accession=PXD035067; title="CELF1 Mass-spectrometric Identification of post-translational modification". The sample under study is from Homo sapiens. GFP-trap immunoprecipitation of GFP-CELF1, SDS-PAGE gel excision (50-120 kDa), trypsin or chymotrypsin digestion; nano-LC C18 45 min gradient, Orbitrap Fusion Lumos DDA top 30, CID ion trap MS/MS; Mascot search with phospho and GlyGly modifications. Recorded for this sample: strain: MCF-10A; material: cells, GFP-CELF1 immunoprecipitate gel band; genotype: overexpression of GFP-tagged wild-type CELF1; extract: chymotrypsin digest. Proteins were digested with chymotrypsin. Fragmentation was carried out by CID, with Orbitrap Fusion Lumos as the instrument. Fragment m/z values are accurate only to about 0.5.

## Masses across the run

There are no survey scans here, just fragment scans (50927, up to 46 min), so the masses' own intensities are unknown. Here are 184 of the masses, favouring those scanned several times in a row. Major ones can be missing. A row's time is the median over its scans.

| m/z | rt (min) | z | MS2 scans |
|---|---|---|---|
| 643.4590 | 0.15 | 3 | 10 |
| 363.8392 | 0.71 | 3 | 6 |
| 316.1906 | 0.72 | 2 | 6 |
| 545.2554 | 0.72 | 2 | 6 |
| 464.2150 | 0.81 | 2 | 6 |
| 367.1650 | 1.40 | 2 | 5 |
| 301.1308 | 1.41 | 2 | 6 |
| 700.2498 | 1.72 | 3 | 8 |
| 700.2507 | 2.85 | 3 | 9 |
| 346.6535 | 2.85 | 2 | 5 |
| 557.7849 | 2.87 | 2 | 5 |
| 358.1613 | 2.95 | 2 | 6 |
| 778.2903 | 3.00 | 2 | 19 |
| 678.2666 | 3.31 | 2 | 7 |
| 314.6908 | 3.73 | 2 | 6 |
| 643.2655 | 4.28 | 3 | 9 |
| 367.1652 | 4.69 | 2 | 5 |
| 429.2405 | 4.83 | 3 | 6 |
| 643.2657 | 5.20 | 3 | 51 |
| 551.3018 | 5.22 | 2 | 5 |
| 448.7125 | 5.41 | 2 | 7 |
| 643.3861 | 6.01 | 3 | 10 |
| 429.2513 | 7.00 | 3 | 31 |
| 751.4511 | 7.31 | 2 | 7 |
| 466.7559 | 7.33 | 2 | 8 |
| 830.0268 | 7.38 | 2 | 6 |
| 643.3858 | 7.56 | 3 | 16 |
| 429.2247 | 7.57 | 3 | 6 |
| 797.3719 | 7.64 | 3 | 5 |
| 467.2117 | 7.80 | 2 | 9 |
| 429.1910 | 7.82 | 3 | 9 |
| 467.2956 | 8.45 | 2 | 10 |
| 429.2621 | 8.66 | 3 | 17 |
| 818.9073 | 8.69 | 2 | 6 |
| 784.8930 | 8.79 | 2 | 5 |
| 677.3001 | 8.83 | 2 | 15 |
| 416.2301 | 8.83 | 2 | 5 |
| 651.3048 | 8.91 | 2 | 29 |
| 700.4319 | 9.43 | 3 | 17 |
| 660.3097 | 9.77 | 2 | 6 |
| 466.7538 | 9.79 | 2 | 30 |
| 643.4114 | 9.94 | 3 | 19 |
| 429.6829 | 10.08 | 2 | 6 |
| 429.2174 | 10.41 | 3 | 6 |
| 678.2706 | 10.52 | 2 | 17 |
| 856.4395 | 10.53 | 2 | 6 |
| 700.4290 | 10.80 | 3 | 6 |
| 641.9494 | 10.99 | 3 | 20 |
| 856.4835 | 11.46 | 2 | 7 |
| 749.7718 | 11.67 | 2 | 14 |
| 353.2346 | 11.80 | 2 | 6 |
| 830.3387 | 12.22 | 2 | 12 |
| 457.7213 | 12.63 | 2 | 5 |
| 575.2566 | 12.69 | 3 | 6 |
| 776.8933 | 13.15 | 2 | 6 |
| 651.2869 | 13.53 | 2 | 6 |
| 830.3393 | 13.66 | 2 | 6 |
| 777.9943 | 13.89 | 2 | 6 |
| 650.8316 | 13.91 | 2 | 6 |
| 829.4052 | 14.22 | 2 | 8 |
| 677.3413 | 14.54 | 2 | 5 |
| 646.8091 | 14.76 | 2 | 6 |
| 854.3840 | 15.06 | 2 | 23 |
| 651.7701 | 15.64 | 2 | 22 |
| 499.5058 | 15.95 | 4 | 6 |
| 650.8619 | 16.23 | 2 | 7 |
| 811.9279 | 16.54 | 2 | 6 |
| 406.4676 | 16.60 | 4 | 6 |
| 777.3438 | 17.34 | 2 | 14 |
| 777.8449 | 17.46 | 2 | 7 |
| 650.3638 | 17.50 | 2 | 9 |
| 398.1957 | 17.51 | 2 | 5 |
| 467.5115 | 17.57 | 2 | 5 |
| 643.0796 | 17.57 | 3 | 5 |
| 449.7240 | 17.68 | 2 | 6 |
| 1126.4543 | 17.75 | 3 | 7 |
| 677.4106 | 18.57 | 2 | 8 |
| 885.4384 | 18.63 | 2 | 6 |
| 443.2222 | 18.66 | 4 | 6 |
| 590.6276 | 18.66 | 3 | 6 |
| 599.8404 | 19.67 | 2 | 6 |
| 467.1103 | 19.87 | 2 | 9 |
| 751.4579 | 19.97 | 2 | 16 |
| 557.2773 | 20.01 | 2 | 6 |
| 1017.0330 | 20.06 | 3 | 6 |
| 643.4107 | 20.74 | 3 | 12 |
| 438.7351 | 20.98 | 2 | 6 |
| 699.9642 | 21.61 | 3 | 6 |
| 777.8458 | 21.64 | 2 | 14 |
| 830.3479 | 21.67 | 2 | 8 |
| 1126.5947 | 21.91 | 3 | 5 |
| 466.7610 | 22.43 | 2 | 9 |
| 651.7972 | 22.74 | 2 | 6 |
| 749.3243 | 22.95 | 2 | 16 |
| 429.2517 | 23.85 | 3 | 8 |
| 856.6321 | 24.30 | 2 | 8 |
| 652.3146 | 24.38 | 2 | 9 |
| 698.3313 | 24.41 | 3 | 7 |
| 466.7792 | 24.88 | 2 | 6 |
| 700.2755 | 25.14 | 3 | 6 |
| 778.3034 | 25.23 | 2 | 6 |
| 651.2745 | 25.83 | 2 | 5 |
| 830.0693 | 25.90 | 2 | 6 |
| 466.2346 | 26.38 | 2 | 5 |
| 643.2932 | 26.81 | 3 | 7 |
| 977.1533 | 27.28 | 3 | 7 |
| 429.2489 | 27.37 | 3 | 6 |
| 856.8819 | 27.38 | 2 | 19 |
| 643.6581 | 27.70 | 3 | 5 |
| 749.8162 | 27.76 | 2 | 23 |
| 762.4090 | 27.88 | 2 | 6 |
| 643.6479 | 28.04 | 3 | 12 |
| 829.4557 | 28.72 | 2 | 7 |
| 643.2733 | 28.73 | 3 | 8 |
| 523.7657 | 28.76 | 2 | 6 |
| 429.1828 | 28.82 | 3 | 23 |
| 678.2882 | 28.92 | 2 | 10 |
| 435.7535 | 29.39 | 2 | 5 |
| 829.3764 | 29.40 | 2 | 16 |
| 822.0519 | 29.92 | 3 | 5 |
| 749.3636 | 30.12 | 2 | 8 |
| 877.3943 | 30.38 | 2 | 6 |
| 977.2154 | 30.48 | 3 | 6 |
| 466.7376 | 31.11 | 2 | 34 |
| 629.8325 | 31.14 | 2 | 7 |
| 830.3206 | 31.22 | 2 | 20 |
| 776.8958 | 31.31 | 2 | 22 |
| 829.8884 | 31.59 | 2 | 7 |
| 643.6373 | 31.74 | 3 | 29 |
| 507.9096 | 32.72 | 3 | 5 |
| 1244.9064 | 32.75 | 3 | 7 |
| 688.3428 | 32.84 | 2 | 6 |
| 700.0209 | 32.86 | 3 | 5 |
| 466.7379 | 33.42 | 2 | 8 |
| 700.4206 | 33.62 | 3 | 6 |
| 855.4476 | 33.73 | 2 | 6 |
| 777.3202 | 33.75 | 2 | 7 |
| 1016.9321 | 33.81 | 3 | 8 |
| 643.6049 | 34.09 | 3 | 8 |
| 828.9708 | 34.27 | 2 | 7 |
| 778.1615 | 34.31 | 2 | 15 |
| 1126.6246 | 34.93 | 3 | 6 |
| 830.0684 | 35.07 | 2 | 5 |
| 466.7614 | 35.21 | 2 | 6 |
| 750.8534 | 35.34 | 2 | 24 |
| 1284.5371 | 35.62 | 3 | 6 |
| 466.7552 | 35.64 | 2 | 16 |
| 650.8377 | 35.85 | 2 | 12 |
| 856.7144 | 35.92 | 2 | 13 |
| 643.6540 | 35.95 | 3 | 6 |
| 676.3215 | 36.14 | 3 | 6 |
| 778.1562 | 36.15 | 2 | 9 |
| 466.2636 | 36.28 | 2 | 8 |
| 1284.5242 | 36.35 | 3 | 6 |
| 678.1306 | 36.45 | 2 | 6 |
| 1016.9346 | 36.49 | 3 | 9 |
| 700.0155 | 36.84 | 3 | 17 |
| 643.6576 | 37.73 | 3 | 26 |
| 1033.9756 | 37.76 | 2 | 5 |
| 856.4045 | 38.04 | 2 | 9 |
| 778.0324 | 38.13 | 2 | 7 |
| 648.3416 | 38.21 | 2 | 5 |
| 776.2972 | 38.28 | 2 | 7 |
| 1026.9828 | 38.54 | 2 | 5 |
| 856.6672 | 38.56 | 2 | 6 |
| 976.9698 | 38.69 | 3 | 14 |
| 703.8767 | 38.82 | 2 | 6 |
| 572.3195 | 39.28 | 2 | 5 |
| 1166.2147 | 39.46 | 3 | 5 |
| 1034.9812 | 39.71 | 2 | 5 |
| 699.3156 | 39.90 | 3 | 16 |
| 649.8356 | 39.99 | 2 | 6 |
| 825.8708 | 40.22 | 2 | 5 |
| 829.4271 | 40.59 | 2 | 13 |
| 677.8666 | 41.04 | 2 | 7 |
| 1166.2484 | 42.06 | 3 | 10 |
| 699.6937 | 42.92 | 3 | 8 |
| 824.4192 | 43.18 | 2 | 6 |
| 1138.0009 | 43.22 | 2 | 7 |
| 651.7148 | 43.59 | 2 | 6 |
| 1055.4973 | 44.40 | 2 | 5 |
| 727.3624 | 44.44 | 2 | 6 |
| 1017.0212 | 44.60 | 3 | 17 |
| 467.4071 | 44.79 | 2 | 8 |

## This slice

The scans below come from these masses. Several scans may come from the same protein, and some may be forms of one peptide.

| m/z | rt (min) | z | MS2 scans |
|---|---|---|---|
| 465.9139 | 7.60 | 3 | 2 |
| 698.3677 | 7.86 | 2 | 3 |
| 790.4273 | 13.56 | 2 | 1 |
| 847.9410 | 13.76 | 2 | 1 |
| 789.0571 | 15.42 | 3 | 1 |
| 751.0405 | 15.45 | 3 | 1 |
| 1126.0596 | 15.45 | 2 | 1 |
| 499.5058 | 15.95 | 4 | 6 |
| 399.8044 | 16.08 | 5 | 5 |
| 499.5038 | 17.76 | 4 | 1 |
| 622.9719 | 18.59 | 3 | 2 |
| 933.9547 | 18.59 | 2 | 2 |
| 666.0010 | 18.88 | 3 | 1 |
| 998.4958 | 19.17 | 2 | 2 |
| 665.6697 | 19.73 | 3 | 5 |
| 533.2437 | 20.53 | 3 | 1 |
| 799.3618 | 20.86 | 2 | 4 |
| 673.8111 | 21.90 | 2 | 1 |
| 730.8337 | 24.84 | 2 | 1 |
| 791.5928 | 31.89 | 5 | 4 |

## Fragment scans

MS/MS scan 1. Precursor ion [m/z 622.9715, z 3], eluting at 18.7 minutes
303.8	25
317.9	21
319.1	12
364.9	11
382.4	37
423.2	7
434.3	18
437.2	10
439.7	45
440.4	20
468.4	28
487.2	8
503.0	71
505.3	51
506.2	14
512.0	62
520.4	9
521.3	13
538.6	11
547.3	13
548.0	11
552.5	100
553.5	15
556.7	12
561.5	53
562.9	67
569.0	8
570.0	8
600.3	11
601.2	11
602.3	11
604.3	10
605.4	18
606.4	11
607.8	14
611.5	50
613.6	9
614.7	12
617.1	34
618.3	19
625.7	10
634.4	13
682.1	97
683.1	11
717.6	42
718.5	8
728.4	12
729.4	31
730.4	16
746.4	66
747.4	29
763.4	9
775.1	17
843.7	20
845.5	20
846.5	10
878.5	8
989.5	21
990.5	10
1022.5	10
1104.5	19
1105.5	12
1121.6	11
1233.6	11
Plausible peptides:
- IRHNIEDGSVQLADHY (firm)
Source protein: Green fluorescent protein (GFP, P42212, Aequorea victoria)
Fragment matches: 552.5 = y10 2+ or b10-H2O 2+ | 682.1 = b12 2+ | 503.0 = b9-H2O 2+ | 562.9 = b15 3+ | 746.4 = y6 | 512.0 = b9 2+ | 561.5 = b10 2+ | 505.3 = y4 | 439.7 = b7 2+ | 717.6 = b13 2+ | 382.4 = b6 2+ | 729.4 = y6-NH3 | 747.4 = y6 isotope | 468.4 = b8 2+ | 317.9 = b5 2+ | 989.5 = y9 | 843.7 = b15 2+ | 845.5 = y7 | 1104.5 = y10 | 618.3 = y5 | 434.3 = y3 | 775.1 = b14 2+ | 730.4 = y6-NH3 isotope | 506.2 = y4 isotope | 634.4 = b5 | 521.3 = b4 | 728.4 = y6-H2O | 1105.5 = y10 isotope | 1121.6 = b10 | 1233.6 = y11 | 1022.5 = b9 | 846.5 = y7 isotope | 625.7 = b11 2+ | 990.5 = y9 isotope | 763.4 = b6 | 878.5 = b7 | 487.2 = y4-H2O | 423.2 = y7 2+

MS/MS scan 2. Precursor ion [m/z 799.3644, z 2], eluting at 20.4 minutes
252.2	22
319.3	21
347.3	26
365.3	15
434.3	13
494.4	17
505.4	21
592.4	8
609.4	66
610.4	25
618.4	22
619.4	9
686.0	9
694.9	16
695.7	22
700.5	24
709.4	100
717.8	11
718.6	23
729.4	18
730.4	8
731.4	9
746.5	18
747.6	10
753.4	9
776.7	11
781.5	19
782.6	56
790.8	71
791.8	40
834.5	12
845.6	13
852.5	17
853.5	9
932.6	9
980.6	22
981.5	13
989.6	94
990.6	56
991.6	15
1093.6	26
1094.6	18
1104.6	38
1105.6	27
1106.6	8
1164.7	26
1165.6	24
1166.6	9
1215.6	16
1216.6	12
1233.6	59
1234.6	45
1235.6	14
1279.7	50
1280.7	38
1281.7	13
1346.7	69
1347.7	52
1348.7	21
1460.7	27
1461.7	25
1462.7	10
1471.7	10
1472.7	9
Compared with scan 1, this peptide measures about 269.18 Da lighter. Recurring here: scan 1's y3, y4, y5, y6, y7, y9, y10 and y11. Shifted by that mass: that scan's b4 to 252.2 (b2 here), b5 to 365.3 (b3 here), b6 to 494.4 (b4 here), b7 to 609.4 (b5 here), b9 to 753.4 (b7 here).
Plausible peptides:
- HNIEDGSVQLADHY (firm)
Source protein: Green fluorescent protein (GFP, P42212, Aequorea victoria)
Fragment matches: 989.6 = y9 | 790.8 = p-H2O 2+ | 1346.7 = y12 | 609.4 = b5 | 1233.6 = y11 | 990.6 = y9 isotope | 1347.7 = y12 isotope | 1279.7 = b12 | 1234.6 = y11 isotope | 1104.6 = y10 | 1280.7 = b12 isotope | 1105.6 = y10 isotope | 1460.7 = y13 | 347.3 = b3-H2O | 1164.7 = b11 | 1093.6 = b10 | 610.4 = b5 isotope | 1461.7 = y13 isotope | 1165.6 = b11 isotope | 618.4 = y5 | 980.6 = b9 | 252.2 = b2 | 319.3 = y2 | 505.4 = y4 | 1094.6 = b10 isotope | 746.5 = y6 | 729.4 = y6-NH3 | 852.5 = b8 | 494.4 = b4 | 1215.6 = y11-H2O | 365.3 = b3 | 845.6 = y7 | 434.3 = y3 | 981.5 = b9 isotope | 834.5 = b8-H2O | 747.6 = y6 isotope | 619.4 = y5 isotope | 853.5 = b8 isotope | 932.6 = y8 | 753.4 = b7 | 730.4 = y6-NH3 isotope | 592.4 = b5-NH3

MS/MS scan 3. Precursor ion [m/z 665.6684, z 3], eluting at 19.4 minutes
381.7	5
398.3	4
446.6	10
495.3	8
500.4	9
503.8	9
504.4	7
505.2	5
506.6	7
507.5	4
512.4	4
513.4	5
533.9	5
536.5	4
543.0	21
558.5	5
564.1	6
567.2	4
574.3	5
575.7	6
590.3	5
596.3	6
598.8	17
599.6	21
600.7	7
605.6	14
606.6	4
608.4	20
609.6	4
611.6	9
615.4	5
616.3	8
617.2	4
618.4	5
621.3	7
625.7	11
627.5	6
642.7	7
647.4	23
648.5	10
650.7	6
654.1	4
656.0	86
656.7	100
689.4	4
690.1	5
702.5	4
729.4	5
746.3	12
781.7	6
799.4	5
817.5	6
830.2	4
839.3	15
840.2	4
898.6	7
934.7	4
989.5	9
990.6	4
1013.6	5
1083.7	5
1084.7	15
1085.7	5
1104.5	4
Compared with scan 1, this peptide measures about 128.09 Da heavier. Recurring here: scan 1's y5, y6, y9 and y10. Moved by the same mass, divided by the ion's charge: scan 1's b6 2+ to 446.6 (b7 2+ here), b7 2+ to 503.8 (b8 2+ here), b10 2+ to 625.7 (b11 2+ here), b11 2+ to 689.4 (b12 2+ here), b14 2+ to 839.3 (b15 2+ here).
Plausible peptides:
- KIRHNIEDGSVQLADHY (firm)
Source protein: Green fluorescent protein (GFP, P42212, Aequorea victoria)
Fragment matches: 608.4 = y11-H2O 2+ | 839.3 = b15 2+ | 605.6 = b16 3+ | 746.3 = y6 | 625.7 = b11 2+ | 446.6 = b7 2+ | 503.8 = b8 2+ | 989.5 = y9 | 616.3 = b11-H2O 2+ | 618.4 = y5 | 799.4 = y14 2+ | 689.4 = b12 2+ | 990.6 = y9 isotope | 1104.5 = y10 | 398.3 = b3

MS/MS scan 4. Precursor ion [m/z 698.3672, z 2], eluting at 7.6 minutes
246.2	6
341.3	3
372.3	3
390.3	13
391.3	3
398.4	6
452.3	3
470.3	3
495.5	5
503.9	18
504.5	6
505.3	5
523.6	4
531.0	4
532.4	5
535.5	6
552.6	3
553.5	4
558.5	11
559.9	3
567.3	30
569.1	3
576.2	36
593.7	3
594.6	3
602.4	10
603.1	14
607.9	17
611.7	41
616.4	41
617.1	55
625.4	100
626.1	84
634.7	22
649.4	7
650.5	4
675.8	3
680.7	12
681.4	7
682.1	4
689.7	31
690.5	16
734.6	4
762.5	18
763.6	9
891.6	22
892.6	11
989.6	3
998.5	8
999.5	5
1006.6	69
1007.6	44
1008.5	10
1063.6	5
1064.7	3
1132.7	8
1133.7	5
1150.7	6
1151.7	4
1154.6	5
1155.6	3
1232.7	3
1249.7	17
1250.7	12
Relative to scan 3, this peptide measures about 599.26 Da lighter. Recurring here: that scan's b3 and b8 2+. Moved by the same mass: that scan's y9 to 390.3 (y4 here), y10 to 505.3 (y5 here).
Plausible peptides:
- KIRHNIEDGSVQ (firm)
Source protein: Green fluorescent protein (GFP, P42212, Aequorea victoria)
Fragment matches: 625.4 = b11 2+ or y11-H2O 2+ | 1006.6 = b8 | 1007.6 = b8 isotope | 576.2 = b10 2+ | 689.7 = p-H2O 2+ | 634.7 = y11 2+ | 891.6 = b7 | 503.9 = b8 2+ | 762.5 = b6 | 1249.7 = b11 | 390.3 = y4 | 892.6 = b7 isotope | 763.6 = b6 isotope | 998.5 = y9 | 1132.7 = b10-H2O | 649.4 = b5 | 246.2 = y2 | 398.4 = b3 | 535.5 = b4 | 1150.7 = b10 | 505.3 = y5 | 999.5 = y9 isotope | 1154.6 = y10 | 1063.6 = b9 | 734.6 = a6 | 1151.7 = b10 isotope | 650.5 = b5 isotope | 1155.6 = y10 isotope | 1232.7 = b11-NH3 | 989.6 = b8-NH3 | 372.3 = y4-H2O | 391.3 = y4 isotope | 1064.7 = b9 isotope

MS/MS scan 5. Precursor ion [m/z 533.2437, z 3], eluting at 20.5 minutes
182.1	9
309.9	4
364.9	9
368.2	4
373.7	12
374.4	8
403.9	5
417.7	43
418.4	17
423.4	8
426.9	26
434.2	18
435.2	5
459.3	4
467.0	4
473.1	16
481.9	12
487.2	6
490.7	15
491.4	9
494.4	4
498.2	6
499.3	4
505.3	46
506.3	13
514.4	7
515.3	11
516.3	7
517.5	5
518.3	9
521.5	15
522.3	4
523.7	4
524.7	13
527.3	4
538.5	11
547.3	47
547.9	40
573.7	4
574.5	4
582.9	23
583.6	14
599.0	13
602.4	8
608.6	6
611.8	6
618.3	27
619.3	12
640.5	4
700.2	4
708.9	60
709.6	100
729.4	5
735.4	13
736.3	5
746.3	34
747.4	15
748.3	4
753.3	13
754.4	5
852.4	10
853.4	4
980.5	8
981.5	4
The same neutral mass as scan 2, in a different charge state and at about the same time. The peaks in common include scan 2's b7, b8, b9, y3, y4, y5 and y6.
Plausible peptides:
- HNIEDGSVQLADHY (firm)
Source protein: Green fluorescent protein (GFP, P42212, Aequorea victoria)
Fragment matches: 708.9 = b13 2+ | 547.3 = b10 2+ | 505.3 = y4 | 417.7 = b8-H2O 2+ | 746.3 = y6 | 618.3 = y5 | 426.9 = b8 2+ | 582.9 = b11 2+ | 434.2 = y3 | 473.1 = b13 3+ | 490.7 = b9 2+ | 747.4 = y6 isotope | 753.3 = b7 | 735.4 = b7-H2O | 506.3 = y4 isotope | 373.7 = y6 2+ | 619.3 = y5 isotope | 481.9 = b9-H2O 2+ | 538.5 = b10-H2O 2+ | 852.4 = b8 | 182.1 = y1 | 423.4 = y7 2+ | 980.5 = b9 | 487.2 = y4-H2O | 754.4 = b7 isotope | 435.2 = y3 isotope | 729.4 = y6-NH3 | 981.5 = b9 isotope | 640.5 = b12 2+ | 853.4 = b8 isotope | 368.2 = b7-H2O 2+

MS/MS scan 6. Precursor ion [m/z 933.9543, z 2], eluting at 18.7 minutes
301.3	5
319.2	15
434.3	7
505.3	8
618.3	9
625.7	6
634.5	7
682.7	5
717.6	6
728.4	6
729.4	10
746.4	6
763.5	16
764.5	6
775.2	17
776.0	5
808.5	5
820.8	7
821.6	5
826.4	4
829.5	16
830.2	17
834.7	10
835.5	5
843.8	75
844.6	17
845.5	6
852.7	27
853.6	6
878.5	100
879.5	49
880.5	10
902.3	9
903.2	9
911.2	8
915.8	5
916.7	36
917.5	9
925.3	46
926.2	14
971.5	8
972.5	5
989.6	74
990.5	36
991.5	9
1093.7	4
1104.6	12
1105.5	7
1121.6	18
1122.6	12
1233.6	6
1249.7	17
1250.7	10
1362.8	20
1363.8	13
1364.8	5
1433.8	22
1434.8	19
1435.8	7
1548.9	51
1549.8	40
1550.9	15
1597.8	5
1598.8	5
The same neutral mass as scan 1, in a different charge state and at about the same time. Recurring here: scan 1's b15 2+, y3, y4, y5, y7, y9, y10 and y11.
Plausible peptides:
- IRHNIEDGSVQLADHY (firm)
Source protein: Green fluorescent protein (GFP, P42212, Aequorea victoria)
Fragment matches: 878.5 = b7 | 843.8 = b15 2+ | 989.6 = y9 | 1548.9 = b14 | 879.5 = b7 isotope | 925.3 = p-H2O 2+ | 1549.8 = b14 isotope | 990.5 = y9 isotope | 1433.8 = b13 | 1362.8 = b12 | 1434.8 = b13 isotope | 1121.6 = b10 | 1249.7 = b11 | 775.2 = b14 2+ | 763.5 = b6 | 319.2 = y2 | 1363.8 = b12 isotope | 1104.6 = y10 | 1122.6 = b10 isotope | 1250.7 = b11 isotope | 729.4 = y6-NH3 | 618.3 = y5 | 971.5 = y9-H2O | 505.3 = y4 | 434.3 = y3 | 634.5 = b5 | 1105.5 = y10 isotope | 845.5 = y7 | 764.5 = b6 isotope | 1233.6 = y11 | 717.6 = b13 2+ | 728.4 = y6-H2O | 1598.8 = y14 isotope | 1597.8 = y14 | 301.3 = y2-H2O | 1093.7 = a10

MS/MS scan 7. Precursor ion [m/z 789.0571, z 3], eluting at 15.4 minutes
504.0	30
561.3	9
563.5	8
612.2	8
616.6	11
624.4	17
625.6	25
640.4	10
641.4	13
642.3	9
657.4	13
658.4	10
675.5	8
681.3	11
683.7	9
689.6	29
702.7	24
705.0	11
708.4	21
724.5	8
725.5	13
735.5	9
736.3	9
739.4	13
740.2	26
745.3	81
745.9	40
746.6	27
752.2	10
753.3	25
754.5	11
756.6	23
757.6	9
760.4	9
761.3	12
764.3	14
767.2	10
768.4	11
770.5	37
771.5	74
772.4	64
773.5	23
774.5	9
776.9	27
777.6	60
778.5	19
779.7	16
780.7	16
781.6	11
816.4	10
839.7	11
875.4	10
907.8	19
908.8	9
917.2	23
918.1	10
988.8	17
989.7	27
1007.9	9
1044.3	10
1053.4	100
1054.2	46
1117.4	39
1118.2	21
Relative to scan 3, the neutral mass is about 370.17 Da heavier. Recurring here: scan 3's b8 2+, b11 2+ and b12 2+.
Plausible peptides:
- KIRHNIEDGSVQLADHYQQN (good)
Source protein: Green fluorescent protein (GFP, P42212, Aequorea victoria)
Fragment matches: 1053.4 = b18 2+ | 745.9 = b13 2+ | 1117.4 = b19 2+ | 504.0 = b8 2+ | 689.6 = b12 2+ | 625.6 = b11 2+ | 875.4 = y7

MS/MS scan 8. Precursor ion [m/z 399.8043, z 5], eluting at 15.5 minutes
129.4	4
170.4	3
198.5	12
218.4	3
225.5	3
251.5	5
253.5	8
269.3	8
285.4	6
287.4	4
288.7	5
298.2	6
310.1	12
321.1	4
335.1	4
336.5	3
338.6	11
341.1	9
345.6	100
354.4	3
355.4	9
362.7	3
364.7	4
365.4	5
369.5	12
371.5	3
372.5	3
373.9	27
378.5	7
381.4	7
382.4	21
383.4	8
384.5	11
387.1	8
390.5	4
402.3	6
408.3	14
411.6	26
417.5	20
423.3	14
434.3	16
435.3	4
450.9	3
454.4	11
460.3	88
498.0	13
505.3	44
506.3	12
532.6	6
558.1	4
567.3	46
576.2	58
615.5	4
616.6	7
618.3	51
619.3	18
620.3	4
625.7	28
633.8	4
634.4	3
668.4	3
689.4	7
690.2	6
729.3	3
The same neutral mass as scan 3, at another charge, but 4 min earlier. The peaks in common include scan 3's b11 2+, b12 2+ and y5.
Plausible peptides:
- KIRHNIEDGSVQLADHY (firm)
Source protein: Green fluorescent protein (GFP, P42212, Aequorea victoria)
Fragment matches: 460.3 = b12 3+ | 576.2 = b10 2+ | 618.3 = y5 | 505.3 = y4 | 625.7 = b11 2+ | 373.9 = y6 2+ | 417.5 = b11 3+ | 619.3 = y5 isotope | 434.3 = y3 | 423.3 = y7 2+ | 498.0 = b13 3+ | 506.3 = y4 isotope | 384.5 = b10 3+ | 355.4 = b9 3+ | 689.4 = b12 2+ | 381.4 = b3-NH3 | 435.3 = y3 isotope

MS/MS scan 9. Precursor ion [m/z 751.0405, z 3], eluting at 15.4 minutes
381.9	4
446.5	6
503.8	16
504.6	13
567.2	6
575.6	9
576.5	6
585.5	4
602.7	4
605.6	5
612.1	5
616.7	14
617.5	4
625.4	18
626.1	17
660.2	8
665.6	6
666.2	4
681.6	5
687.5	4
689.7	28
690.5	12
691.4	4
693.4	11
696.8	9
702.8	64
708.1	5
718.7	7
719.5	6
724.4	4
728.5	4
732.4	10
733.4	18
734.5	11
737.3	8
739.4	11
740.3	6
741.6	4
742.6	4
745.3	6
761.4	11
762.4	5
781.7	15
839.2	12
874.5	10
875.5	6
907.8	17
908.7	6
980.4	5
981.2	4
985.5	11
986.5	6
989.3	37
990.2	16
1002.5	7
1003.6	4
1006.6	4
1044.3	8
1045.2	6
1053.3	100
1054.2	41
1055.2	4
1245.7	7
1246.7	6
Against scan 7, the neutral mass is about 114.05 Da lighter. Shared peaks include that scan's b8 2+, b11 2+, b12 2+ and b18 2+. Moved by the same mass: that scan's y7 to 761.4 (y6 here).
Plausible peptides:
- KIRHNIEDGSVQLADHYQQ (firm)
Source protein: Green fluorescent protein (GFP, P42212, Aequorea victoria)
Fragment matches: 1053.3 = b18 2+ | 702.8 = b18 3+ | 989.3 = b17 2+ | 689.7 = b12 2+ | 625.4 = b11 2+ | 907.8 = b16 2+ | 503.8 = b8 2+ | 781.7 = b14 2+ | 616.7 = b11-H2O 2+ | 839.2 = b15 2+ | 761.4 = y6 | 985.5 = y8-NH3 | 874.5 = y7 | 575.6 = y4 or b10 2+ | 1044.3 = b18-H2O 2+ | 1245.7 = y11 | 1002.5 = y8 | 875.5 = y7 isotope | 1246.7 = y11 isotope | 986.5 = y8-NH3 isotope | 446.5 = b7 2+ | 762.4 = y6 isotope | 1003.6 = y8 isotope | 1006.6 = b8

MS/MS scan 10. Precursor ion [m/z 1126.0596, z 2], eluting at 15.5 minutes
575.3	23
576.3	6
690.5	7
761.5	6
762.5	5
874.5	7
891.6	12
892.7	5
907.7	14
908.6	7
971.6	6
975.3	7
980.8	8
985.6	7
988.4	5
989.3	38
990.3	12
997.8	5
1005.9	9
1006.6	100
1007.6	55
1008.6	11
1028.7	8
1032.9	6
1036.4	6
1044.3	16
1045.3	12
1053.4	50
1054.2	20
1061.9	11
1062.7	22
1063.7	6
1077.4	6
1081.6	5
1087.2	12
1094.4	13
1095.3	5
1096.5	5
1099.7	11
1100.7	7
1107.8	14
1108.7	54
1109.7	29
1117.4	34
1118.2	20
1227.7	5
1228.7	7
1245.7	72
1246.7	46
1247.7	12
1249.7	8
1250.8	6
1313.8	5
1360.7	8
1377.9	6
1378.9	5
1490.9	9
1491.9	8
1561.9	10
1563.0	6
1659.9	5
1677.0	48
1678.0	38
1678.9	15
The same neutral mass as scan 9, at another charge and at about the same time. Recurring here: that scan's b8, b16 2+, b17 2+, y6 and y11.
Plausible peptides:
- KIRHNIEDGSVQLADHYQQ (firm)
Source protein: Green fluorescent protein (GFP, P42212, Aequorea victoria)
Fragment matches: 1006.6 = b8 | 1245.7 = y11 | 1007.6 = b8 isotope | 1053.4 = b18 2+ or y18-H2O 2+ | 1677.0 = b15 | 1246.7 = y11 isotope | 989.3 = b17 2+ | 1678.0 = b15 isotope | 1117.4 = p-H2O 2+ | 575.3 = y4 | 907.7 = b16 2+ | 891.6 = b7 | 1561.9 = b14 | 1490.9 = b13 | 1249.7 = b11 | 1491.9 = b13 isotope | 985.6 = y8-NH3 | 1228.7 = y11-NH3 | 690.5 = y5 | 761.5 = y6 | 1563.0 = b14 isotope | 576.3 = y4 isotope | 1063.7 = b9 | 1250.8 = b11 isotope | 1377.9 = b12 | 1378.9 = b12 isotope | 1227.7 = y11-H2O | 892.7 = b7 isotope | 1659.9 = b15-NH3

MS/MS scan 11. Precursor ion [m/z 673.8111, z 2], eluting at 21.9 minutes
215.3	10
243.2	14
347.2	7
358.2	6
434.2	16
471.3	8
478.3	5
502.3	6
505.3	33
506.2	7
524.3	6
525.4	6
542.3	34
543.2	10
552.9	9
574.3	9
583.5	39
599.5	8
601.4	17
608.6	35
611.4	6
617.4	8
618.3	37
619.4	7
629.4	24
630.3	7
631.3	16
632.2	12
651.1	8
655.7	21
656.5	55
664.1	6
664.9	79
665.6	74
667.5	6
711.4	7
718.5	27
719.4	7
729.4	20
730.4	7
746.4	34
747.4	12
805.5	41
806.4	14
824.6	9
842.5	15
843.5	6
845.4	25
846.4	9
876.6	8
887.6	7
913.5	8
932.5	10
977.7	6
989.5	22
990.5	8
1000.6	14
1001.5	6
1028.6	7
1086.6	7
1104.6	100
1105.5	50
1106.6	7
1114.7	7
Relative to scan 5, the neutral mass is about 251.10 Da lighter. The peaks in common include scan 5's y3, y4, y5 and y6. Shifted by that mass, divided by the ion's charge: that scan's b7 to 502.3 (b5 here), b8 to 601.4 (b6 here), b9 to 729.4 (b7 here), b13 2+ to 583.5 (b11 2+ here).
Plausible peptides:
- IEDGSVQLADHY (firm)
Source protein: Green fluorescent protein (GFP, P42212, Aequorea victoria)
Fragment matches: 1104.6 = y10 | 664.9 = p-H2O 2+ | 1105.5 = y10 isotope | 583.5 = b11 2+ | 618.3 = y5 | 746.4 = y6 | 505.3 = y4 | 845.4 = y7 | 989.5 = y9 | 729.4 = b7 | 601.4 = b6 | 434.2 = y3 | 842.5 = b8 | 243.2 = b2 | 1000.6 = a10 | 747.4 = y6 isotope | 932.5 = y8 | 215.3 = a2 | 846.4 = y7 isotope | 824.6 = b8-H2O | 552.9 = y10 2+ | 990.5 = y9 isotope | 617.4 = y11 2+ | 913.5 = b9 | 506.2 = y4 isotope | 1028.6 = b10 | 730.4 = b7 isotope | 1086.6 = y10-H2O | 711.4 = b7-H2O | 619.4 = y5 isotope | 843.5 = b8 isotope | 502.3 = b5 | 358.2 = b3

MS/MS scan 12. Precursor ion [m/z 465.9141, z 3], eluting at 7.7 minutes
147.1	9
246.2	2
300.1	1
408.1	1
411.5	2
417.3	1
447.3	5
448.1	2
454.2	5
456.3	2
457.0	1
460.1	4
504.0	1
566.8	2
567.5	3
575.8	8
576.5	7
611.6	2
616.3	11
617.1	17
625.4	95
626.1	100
Plausible peptides:
- KIRHNIEDGSVQ (good)
Source protein: Green fluorescent protein (GFP, P42212, Aequorea victoria)
Fragment matches: 625.4 = b11 2+ | 616.3 = b11-H2O 2+ or y6-H2O | 147.1 = y1 | 575.8 = b10 2+ | 460.1 = p-H2O 3+ | 566.8 = b10-H2O 2+

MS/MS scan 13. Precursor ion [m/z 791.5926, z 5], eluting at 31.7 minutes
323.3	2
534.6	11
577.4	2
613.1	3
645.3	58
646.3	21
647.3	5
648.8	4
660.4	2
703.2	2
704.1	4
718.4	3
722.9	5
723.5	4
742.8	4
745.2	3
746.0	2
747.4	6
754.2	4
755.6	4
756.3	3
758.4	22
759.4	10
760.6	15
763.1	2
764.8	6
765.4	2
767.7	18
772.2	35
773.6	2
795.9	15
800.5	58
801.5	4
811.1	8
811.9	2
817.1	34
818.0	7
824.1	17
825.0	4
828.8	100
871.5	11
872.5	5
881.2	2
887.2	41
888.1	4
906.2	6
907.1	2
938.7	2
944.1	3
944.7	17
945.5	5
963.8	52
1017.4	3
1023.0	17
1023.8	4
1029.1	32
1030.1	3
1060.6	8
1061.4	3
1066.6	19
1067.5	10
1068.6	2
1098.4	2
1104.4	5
Plausible peptides:
- KIRHNIEDGSVQLADHYQQNTPIGDGPVLLPDNHY (good)
Source protein: Green fluorescent protein (GFP, P42212, Aequorea victoria)
Fragment matches: 645.3 = y5 | 887.2 = b23 3+ | 817.1 = b21 3+ | 758.4 = y6 | 646.3 = y5 isotope | 1066.6 = b29 3+ | 871.5 = y7 | 534.6 = y9 2+ | 759.4 = y6 isotope | 872.5 = y7 isotope

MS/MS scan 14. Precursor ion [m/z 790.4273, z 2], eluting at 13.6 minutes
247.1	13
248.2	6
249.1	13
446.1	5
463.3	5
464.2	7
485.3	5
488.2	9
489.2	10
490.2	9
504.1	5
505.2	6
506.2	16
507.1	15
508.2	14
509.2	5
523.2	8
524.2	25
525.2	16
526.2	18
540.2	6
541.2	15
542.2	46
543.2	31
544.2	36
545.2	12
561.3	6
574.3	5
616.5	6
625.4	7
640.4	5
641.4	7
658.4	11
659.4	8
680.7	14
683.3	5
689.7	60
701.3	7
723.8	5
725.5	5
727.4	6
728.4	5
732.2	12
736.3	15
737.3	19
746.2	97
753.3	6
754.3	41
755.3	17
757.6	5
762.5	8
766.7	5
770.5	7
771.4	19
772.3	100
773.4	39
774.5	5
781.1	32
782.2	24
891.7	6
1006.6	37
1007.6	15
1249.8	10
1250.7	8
Compared with scan 4, the neutral mass is about 184.12 Da heavier. Shared peaks include that scan's b6, b7, b8 and b11. Moved by the same mass: that scan's y4 to 574.3 (y6 here).
Plausible peptides:
- KIRHNIEDGSVQLA (fair)
Source protein: Green fluorescent protein (GFP, P42212, Aequorea victoria), if the peptide is right
Fragment matches: 746.2 = b13 2+ | 689.7 = y7 or b12 2+ | 1006.6 = b8 | 781.1 = p-H2O 2+ | 1007.6 = b8 isotope | 1249.8 = b11 | 1250.7 = b11 isotope | 762.5 = b6 | 891.7 = b7 | 574.3 = y6

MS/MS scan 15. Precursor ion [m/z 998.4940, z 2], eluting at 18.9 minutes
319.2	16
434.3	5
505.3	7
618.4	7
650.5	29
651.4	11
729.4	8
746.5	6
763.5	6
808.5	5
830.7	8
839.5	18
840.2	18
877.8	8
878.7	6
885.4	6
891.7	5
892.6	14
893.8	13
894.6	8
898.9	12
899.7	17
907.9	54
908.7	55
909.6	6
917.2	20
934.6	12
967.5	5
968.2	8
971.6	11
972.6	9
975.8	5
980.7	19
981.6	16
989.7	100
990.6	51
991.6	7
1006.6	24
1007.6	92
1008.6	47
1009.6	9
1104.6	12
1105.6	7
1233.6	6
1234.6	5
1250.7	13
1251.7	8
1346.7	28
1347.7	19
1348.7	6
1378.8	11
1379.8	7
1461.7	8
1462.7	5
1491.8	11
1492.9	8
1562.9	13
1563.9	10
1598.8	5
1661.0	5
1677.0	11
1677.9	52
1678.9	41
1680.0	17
Compared with scan 8, the neutral mass is about 0.99 Da heavier. The peaks in common include that scan's y3, y4 and y5.
Plausible peptides:
- KIRHN[Deamidated]IEDGSVQLADHY (firm)
Source protein: Green fluorescent protein (GFP, P42212, Aequorea victoria)
Fragment matches: 1007.6 = b8 | 907.9 = b16 2+ | 1677.9 = b15 | 1008.6 = b8 isotope | 1678.9 = b15 isotope | 650.5 = b5 | 1346.7 = y12 | 1347.7 = y12 isotope | 839.5 = b15 2+ | 319.2 = y2 | 892.6 = b7 | 1562.9 = b14 | 1250.7 = b11 | 1104.6 = y10 | 934.6 = y16 2+ | 651.4 = b5 isotope | 1491.8 = b13 | 971.6 = y9-H2O | 1378.8 = b12 | 1563.9 = b14 isotope | 729.4 = y6-NH3 | 1492.9 = b13 isotope | 877.8 = y15 2+ | 1461.7 = y13 | 1251.7 = b11 isotope | 1105.6 = y10 isotope | 1379.8 = b12 isotope | 505.3 = y4 | 618.4 = y5 | 1233.6 = y11 | 763.5 = b6 | 434.3 = y3 | 1661.0 = b15-NH3 | 1462.7 = y13 isotope | 1234.6 = y11 isotope | 1598.8 = y14

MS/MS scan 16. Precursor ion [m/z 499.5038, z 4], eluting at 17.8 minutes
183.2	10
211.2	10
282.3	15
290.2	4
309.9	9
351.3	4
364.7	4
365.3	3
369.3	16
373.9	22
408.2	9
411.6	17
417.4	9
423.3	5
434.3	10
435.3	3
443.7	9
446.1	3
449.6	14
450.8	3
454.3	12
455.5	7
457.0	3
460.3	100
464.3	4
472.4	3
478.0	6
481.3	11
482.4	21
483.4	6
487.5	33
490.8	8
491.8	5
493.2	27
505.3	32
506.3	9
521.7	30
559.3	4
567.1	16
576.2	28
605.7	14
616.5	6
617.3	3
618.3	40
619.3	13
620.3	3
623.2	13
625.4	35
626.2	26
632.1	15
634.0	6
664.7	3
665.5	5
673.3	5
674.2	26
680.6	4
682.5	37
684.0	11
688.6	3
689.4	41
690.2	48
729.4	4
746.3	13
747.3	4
The same neutral mass as scan 8, at another charge, but 2 min later. Shared peaks include that scan's b11 2+, b11 3+, b12 2+, b12 3+, y3, y4, y5 and y6 2+.
Plausible peptides:
- KIRHNIEDGSVQLADHY (firm)
Source protein: Green fluorescent protein (GFP, P42212, Aequorea victoria)
Fragment matches: 460.3 = b12 3+ | 689.4 = b12 2+ | 618.3 = y5 | 625.4 = b11 2+ | 505.3 = y4 | 576.2 = b10 2+ | 674.2 = y12 2+ | 373.9 = y6 2+ | 605.7 = b16 3+ | 746.3 = y6 | 619.3 = y5 isotope | 623.2 = y16 3+ | 434.3 = y3 | 309.9 = y5 2+ | 417.4 = b11 3+ | 506.3 = y4 isotope | 729.4 = y6-NH3 | 747.3 = y6 isotope | 435.3 = y3 isotope

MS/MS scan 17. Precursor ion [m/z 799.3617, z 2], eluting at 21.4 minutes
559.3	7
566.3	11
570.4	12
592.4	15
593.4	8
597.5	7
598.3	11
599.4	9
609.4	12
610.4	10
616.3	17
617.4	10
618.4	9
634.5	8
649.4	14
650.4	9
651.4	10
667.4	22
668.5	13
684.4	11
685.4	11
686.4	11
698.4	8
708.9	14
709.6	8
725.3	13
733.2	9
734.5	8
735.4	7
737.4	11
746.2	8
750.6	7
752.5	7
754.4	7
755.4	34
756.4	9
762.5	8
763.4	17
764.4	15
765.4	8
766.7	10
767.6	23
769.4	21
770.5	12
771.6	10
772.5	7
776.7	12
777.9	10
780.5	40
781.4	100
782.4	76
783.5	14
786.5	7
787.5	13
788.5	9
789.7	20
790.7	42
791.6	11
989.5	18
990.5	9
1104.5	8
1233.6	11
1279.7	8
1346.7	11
The same precursor as scan 2. The peaks in common include that scan's b5, b12, y6, y9, y10, y11 and y12.
Plausible peptides:
- HNIEDGSVQLADHY (good)
Source protein: Green fluorescent protein (GFP, P42212, Aequorea victoria)
Fragment matches: 790.7 = p-H2O 2+ | 989.5 = y9 | 649.4 = b6-NH3 | 609.4 = b5 | 1346.7 = y12 | 1233.6 = y11 | 990.5 = y9 isotope | 746.2 = y6 | 1279.7 = b12 | 1104.5 = y10

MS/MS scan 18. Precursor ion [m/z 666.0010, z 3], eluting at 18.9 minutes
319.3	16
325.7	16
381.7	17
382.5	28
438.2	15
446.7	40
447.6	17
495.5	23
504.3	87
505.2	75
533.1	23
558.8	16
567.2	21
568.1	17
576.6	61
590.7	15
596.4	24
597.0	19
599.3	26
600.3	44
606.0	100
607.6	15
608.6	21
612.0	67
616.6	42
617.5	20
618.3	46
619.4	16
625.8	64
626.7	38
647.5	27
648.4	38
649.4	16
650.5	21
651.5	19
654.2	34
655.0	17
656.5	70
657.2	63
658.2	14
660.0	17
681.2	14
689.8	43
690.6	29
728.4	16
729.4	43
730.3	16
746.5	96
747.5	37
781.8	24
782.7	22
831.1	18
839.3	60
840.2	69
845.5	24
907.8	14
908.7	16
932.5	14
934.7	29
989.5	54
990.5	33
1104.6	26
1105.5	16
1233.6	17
The same neutral mass as scan 15, at another charge and at about the same time. Shared peaks include scan 15's b5, b15 2+, y2, y5, y10, y11 and y16 2+.
Plausible peptides:
- KIRHN[Deamidated]IEDGSVQLADHY (good)
Source protein: Green fluorescent protein (GFP, P42212, Aequorea victoria)
Fragment matches: 606.0 = b16 3+ | 746.5 = y6 or b13 2+ | 504.3 = b8 2+ | 625.8 = b11 2+ | 576.6 = b10 2+ | 839.3 = b15 2+ | 989.5 = y9 | 618.3 = y5 | 689.8 = b12 2+ | 446.7 = b7 2+ | 990.5 = y9 isotope | 934.7 = y16 2+ | 382.5 = b6 2+ | 1104.6 = y10 | 845.5 = y7 | 781.8 = b14 2+ | 495.5 = y9 2+ or b8-H2O 2+ | 533.1 = b9 2+ | 650.5 = b5 | 1233.6 = y11 | 319.3 = y2 | 1105.5 = y10 isotope | 325.7 = b5 2+ | 728.4 = y6-H2O | 619.4 = y5 isotope | 932.5 = y8

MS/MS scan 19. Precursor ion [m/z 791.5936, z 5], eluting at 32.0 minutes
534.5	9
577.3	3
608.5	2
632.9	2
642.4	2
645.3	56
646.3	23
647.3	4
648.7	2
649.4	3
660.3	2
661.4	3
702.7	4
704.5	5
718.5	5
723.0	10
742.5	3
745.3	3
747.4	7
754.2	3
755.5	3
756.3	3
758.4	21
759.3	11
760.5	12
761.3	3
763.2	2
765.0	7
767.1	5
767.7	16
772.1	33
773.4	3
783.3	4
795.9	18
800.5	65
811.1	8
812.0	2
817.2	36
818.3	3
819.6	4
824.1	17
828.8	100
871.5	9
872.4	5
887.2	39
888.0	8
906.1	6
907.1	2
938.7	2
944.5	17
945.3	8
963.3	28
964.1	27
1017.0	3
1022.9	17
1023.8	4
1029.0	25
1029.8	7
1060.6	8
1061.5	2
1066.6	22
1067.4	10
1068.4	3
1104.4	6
Same precursor as scan 13 and at about the same time. Shared peaks include scan 13's b21 3+, b23 3+, b29 3+, y5, y6, y7 and y9 2+.
Plausible peptides:
- KIRHNIEDGSVQLADHYQQNTPIGDGPVLLPDNHY (good)
Source protein: Green fluorescent protein (GFP, P42212, Aequorea victoria)
Fragment matches: 645.3 = y5 | 887.2 = b23 3+ | 817.2 = b21 3+ | 963.3 = b26 3+ | 646.3 = y5 isotope | 1066.6 = b29 3+ | 758.4 = y6 | 944.5 = b25 3+ | 759.3 = y6 isotope | 871.5 = y7 | 534.5 = y9 2+ | 872.4 = y7 isotope | 649.4 = b5

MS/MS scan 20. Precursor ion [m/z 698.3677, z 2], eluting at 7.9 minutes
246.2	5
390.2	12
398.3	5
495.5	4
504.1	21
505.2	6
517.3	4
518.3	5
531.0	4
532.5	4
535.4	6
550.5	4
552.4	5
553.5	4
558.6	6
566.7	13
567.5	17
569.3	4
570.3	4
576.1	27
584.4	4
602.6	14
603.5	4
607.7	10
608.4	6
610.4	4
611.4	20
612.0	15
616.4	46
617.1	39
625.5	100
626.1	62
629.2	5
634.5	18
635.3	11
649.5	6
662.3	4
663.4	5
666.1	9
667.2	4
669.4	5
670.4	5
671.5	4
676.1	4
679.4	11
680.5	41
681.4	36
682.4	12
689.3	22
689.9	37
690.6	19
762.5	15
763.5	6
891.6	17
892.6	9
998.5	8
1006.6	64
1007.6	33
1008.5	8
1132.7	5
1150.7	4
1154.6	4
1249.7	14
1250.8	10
Same precursor as scan 4 and at about the same time. Shared peaks include scan 4's b10, b10 2+, b11, y2, y4, y5, y9 and y10.
Plausible peptides:
- KIRHNIEDGSVQ (firm)
Source protein: Green fluorescent protein (GFP, P42212, Aequorea victoria)
Fragment matches: 625.5 = b11 2+ or y11-H2O 2+ | 1006.6 = b8 | 1007.6 = b8 isotope | 576.1 = b10 2+ | 689.3 = p-H2O 2+ | 504.1 = b8 2+ | 634.5 = y6 or y11 2+ | 891.6 = b7 | 762.5 = b6 | 1249.7 = b11 | 390.2 = y4 | 1250.8 = b11 isotope | 892.6 = b7 isotope | 998.5 = y9 | 649.5 = b5 | 535.4 = b4 | 505.2 = y5 | 763.5 = b6 isotope | 518.3 = b4-NH3 | 246.2 = y2 | 398.3 = b3 | 1132.7 = b10-H2O | 1150.7 = b10 | 517.3 = b4-H2O | 1154.6 = y10

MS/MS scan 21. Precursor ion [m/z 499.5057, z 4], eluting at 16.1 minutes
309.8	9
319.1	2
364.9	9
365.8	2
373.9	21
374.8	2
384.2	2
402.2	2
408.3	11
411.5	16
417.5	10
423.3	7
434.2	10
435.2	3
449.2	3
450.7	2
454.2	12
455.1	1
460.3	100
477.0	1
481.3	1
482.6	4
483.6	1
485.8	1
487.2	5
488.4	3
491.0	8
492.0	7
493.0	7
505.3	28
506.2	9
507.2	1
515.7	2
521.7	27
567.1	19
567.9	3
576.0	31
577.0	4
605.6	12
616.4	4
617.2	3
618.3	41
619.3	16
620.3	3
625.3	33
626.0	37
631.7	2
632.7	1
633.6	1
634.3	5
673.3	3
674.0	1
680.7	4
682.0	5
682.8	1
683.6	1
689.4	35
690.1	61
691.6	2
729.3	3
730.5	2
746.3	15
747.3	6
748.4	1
The same precursor as scan 16, but 2 min earlier. The peaks in common include scan 16's b12 3+, b16 3+, y3, y4, y5, y5 2+, y6 and y6 2+.
Plausible peptides:
- KIRHNIEDGSVQLADHY (firm)
Source protein: Green fluorescent protein (GFP, P42212, Aequorea victoria)
Fragment matches: 460.3 = b12 3+ | 618.3 = y5 | 689.4 = b12 2+ | 625.3 = b11 2+ | 576.0 = b10 2+ | 505.3 = y4 | 521.7 = b14 3+ | 373.9 = y6 2+ | 567.1 = b10-H2O 2+ | 619.3 = y5 isotope | 746.3 = y6 | 605.6 = b16 3+ | 434.2 = y3 | 417.5 = b11 3+ | 309.8 = y5 2+ | 506.2 = y4 isotope | 747.3 = y6 isotope | 729.3 = y6-NH3 | 435.2 = y3 isotope | 730.5 = y6-NH3 isotope

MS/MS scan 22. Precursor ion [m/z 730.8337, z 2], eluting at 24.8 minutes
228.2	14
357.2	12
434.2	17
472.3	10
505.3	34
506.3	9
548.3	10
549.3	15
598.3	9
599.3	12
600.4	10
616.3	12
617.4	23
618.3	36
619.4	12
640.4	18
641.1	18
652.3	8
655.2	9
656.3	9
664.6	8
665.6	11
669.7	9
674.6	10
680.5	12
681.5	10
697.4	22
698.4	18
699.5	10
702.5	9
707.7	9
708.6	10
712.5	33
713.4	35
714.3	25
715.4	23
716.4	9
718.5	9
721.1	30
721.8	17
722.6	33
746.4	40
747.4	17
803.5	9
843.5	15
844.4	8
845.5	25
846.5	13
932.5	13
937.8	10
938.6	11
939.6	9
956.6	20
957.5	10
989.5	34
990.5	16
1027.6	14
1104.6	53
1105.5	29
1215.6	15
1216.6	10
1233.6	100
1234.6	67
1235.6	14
Compared with scan 11, the neutral mass is about 114.05 Da heavier. Shared peaks include scan 11's y4, y5, y6, y7, y8, y9, y10 and y11 2+. Moved by the same mass: that scan's b2 to 357.2 (b3 here), b3 to 472.3 (b4 here), b5 to 616.3 (b6 here), b7 to 843.5 (b8 here), b8 to 956.6 (b9 here).
Plausible peptides:
- NIEDGSVQLADHY (firm)
Source protein: Green fluorescent protein (GFP, P42212, Aequorea victoria)
Fragment matches: 1233.6 = y11 | 1234.6 = y11 isotope | 1104.6 = y10 | 746.4 = y6 | 618.3 = y5 | 989.5 = y9 | 505.3 = y4 | 1105.5 = y10 isotope | 845.5 = y7 | 617.4 = y11 2+ | 697.4 = b7-H2O | 956.6 = b9 | 434.2 = y3 | 747.4 = y6 isotope | 990.5 = y9 isotope | 1215.6 = y11-H2O | 843.5 = b8 | 1027.6 = b10 | 228.2 = b2 | 932.5 = y8 | 846.5 = y7 isotope | 619.4 = y5 isotope | 357.2 = b3 | 616.3 = b6 | 599.3 = b6-NH3 | 938.6 = b9-H2O | 472.3 = b4 | 957.5 = b9 isotope | 598.3 = b6-H2O | 506.3 = y4 isotope | 844.4 = b8 isotope

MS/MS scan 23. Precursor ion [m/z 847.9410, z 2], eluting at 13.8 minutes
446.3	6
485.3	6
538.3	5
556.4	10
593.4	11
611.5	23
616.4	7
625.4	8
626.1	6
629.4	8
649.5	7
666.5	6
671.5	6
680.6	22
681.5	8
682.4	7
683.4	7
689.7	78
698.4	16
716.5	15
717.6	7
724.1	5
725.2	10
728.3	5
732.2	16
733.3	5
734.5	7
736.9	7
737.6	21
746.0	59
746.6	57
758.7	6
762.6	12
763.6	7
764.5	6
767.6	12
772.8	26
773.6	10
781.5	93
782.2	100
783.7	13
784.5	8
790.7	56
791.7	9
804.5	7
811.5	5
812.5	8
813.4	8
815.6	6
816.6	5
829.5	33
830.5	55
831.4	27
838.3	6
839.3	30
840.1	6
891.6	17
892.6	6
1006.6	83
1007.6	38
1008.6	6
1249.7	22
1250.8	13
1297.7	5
Compared with scan 20, this peptide measures about 299.15 Da heavier. Recurring here: scan 20's b6, b7, b8 and b11. Moved by the same mass: that scan's y5 to 804.5 (y8 here), y9 to 1297.7 (y12 here).
Plausible peptides:
- KIRHNIEDGSVQLAD (firm)
Source protein: Green fluorescent protein (GFP, P42212, Aequorea victoria)
Fragment matches: 781.5 = b14 2+ | 1006.6 = b8 | 689.7 = b12 2+ | 746.0 = b13 2+ | 1007.6 = b8 isotope | 839.3 = p-H2O 2+ | 1249.7 = b11 | 891.6 = b7 | 1250.8 = b11 isotope | 762.6 = b6 | 763.6 = b6 isotope | 804.5 = y8 | 734.5 = a6 | 671.5 = y7-H2O | 892.6 = b7 isotope | 446.3 = y4 | 1297.7 = y12

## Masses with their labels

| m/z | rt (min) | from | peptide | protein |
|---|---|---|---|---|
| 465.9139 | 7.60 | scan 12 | KIRHNIEDGSVQ | GFP |
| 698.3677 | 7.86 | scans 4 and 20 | KIRHNIEDGSVQ | GFP |
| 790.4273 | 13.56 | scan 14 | KIRHNIEDGSVQLA (uncertain) | GFP, if the peptide is right |
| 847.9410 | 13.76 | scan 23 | KIRHNIEDGSVQLAD | GFP |
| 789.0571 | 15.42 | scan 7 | KIRHNIEDGSVQLADHYQQN | GFP |
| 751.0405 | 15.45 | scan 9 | KIRHNIEDGSVQLADHYQQ | GFP |
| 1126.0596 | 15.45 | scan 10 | KIRHNIEDGSVQLADHYQQ | GFP |
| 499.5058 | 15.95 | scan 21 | KIRHNIEDGSVQLADHY | GFP |
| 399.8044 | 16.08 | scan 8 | KIRHNIEDGSVQLADHY | GFP |
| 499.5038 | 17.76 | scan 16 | KIRHNIEDGSVQLADHY | GFP |
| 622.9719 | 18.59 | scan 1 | IRHNIEDGSVQLADHY | GFP |
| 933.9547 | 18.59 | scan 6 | IRHNIEDGSVQLADHY | GFP |
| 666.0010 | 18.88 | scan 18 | KIRHN[Deamidated]IEDGSVQLADHY | GFP |
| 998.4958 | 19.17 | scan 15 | KIRHN[Deamidated]IEDGSVQLADHY | GFP |
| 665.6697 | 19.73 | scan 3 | KIRHNIEDGSVQLADHY | GFP |
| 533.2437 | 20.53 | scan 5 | HNIEDGSVQLADHY | GFP |
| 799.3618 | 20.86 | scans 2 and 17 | HNIEDGSVQLADHY | GFP |
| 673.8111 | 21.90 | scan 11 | IEDGSVQLADHY | GFP |
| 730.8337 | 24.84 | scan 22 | NIEDGSVQLADHY | GFP |
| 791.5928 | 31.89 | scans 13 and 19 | KIRHNIEDGSVQLADHYQQNTPIGDGPVLLPDNHY | GFP |

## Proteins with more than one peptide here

- Scans 1, 2, 3, 4, 5, 6, 7, 8, 9, 10, 11, 12, 13, 15, 16, 17, 18, 19, 20, 21, 22 and 23: 10 peptides of Green fluorescent protein (GFP, P42212, Aequorea victoria). These scans cover residues 166-200 of its 238 residues. Scan 14 may belong here too.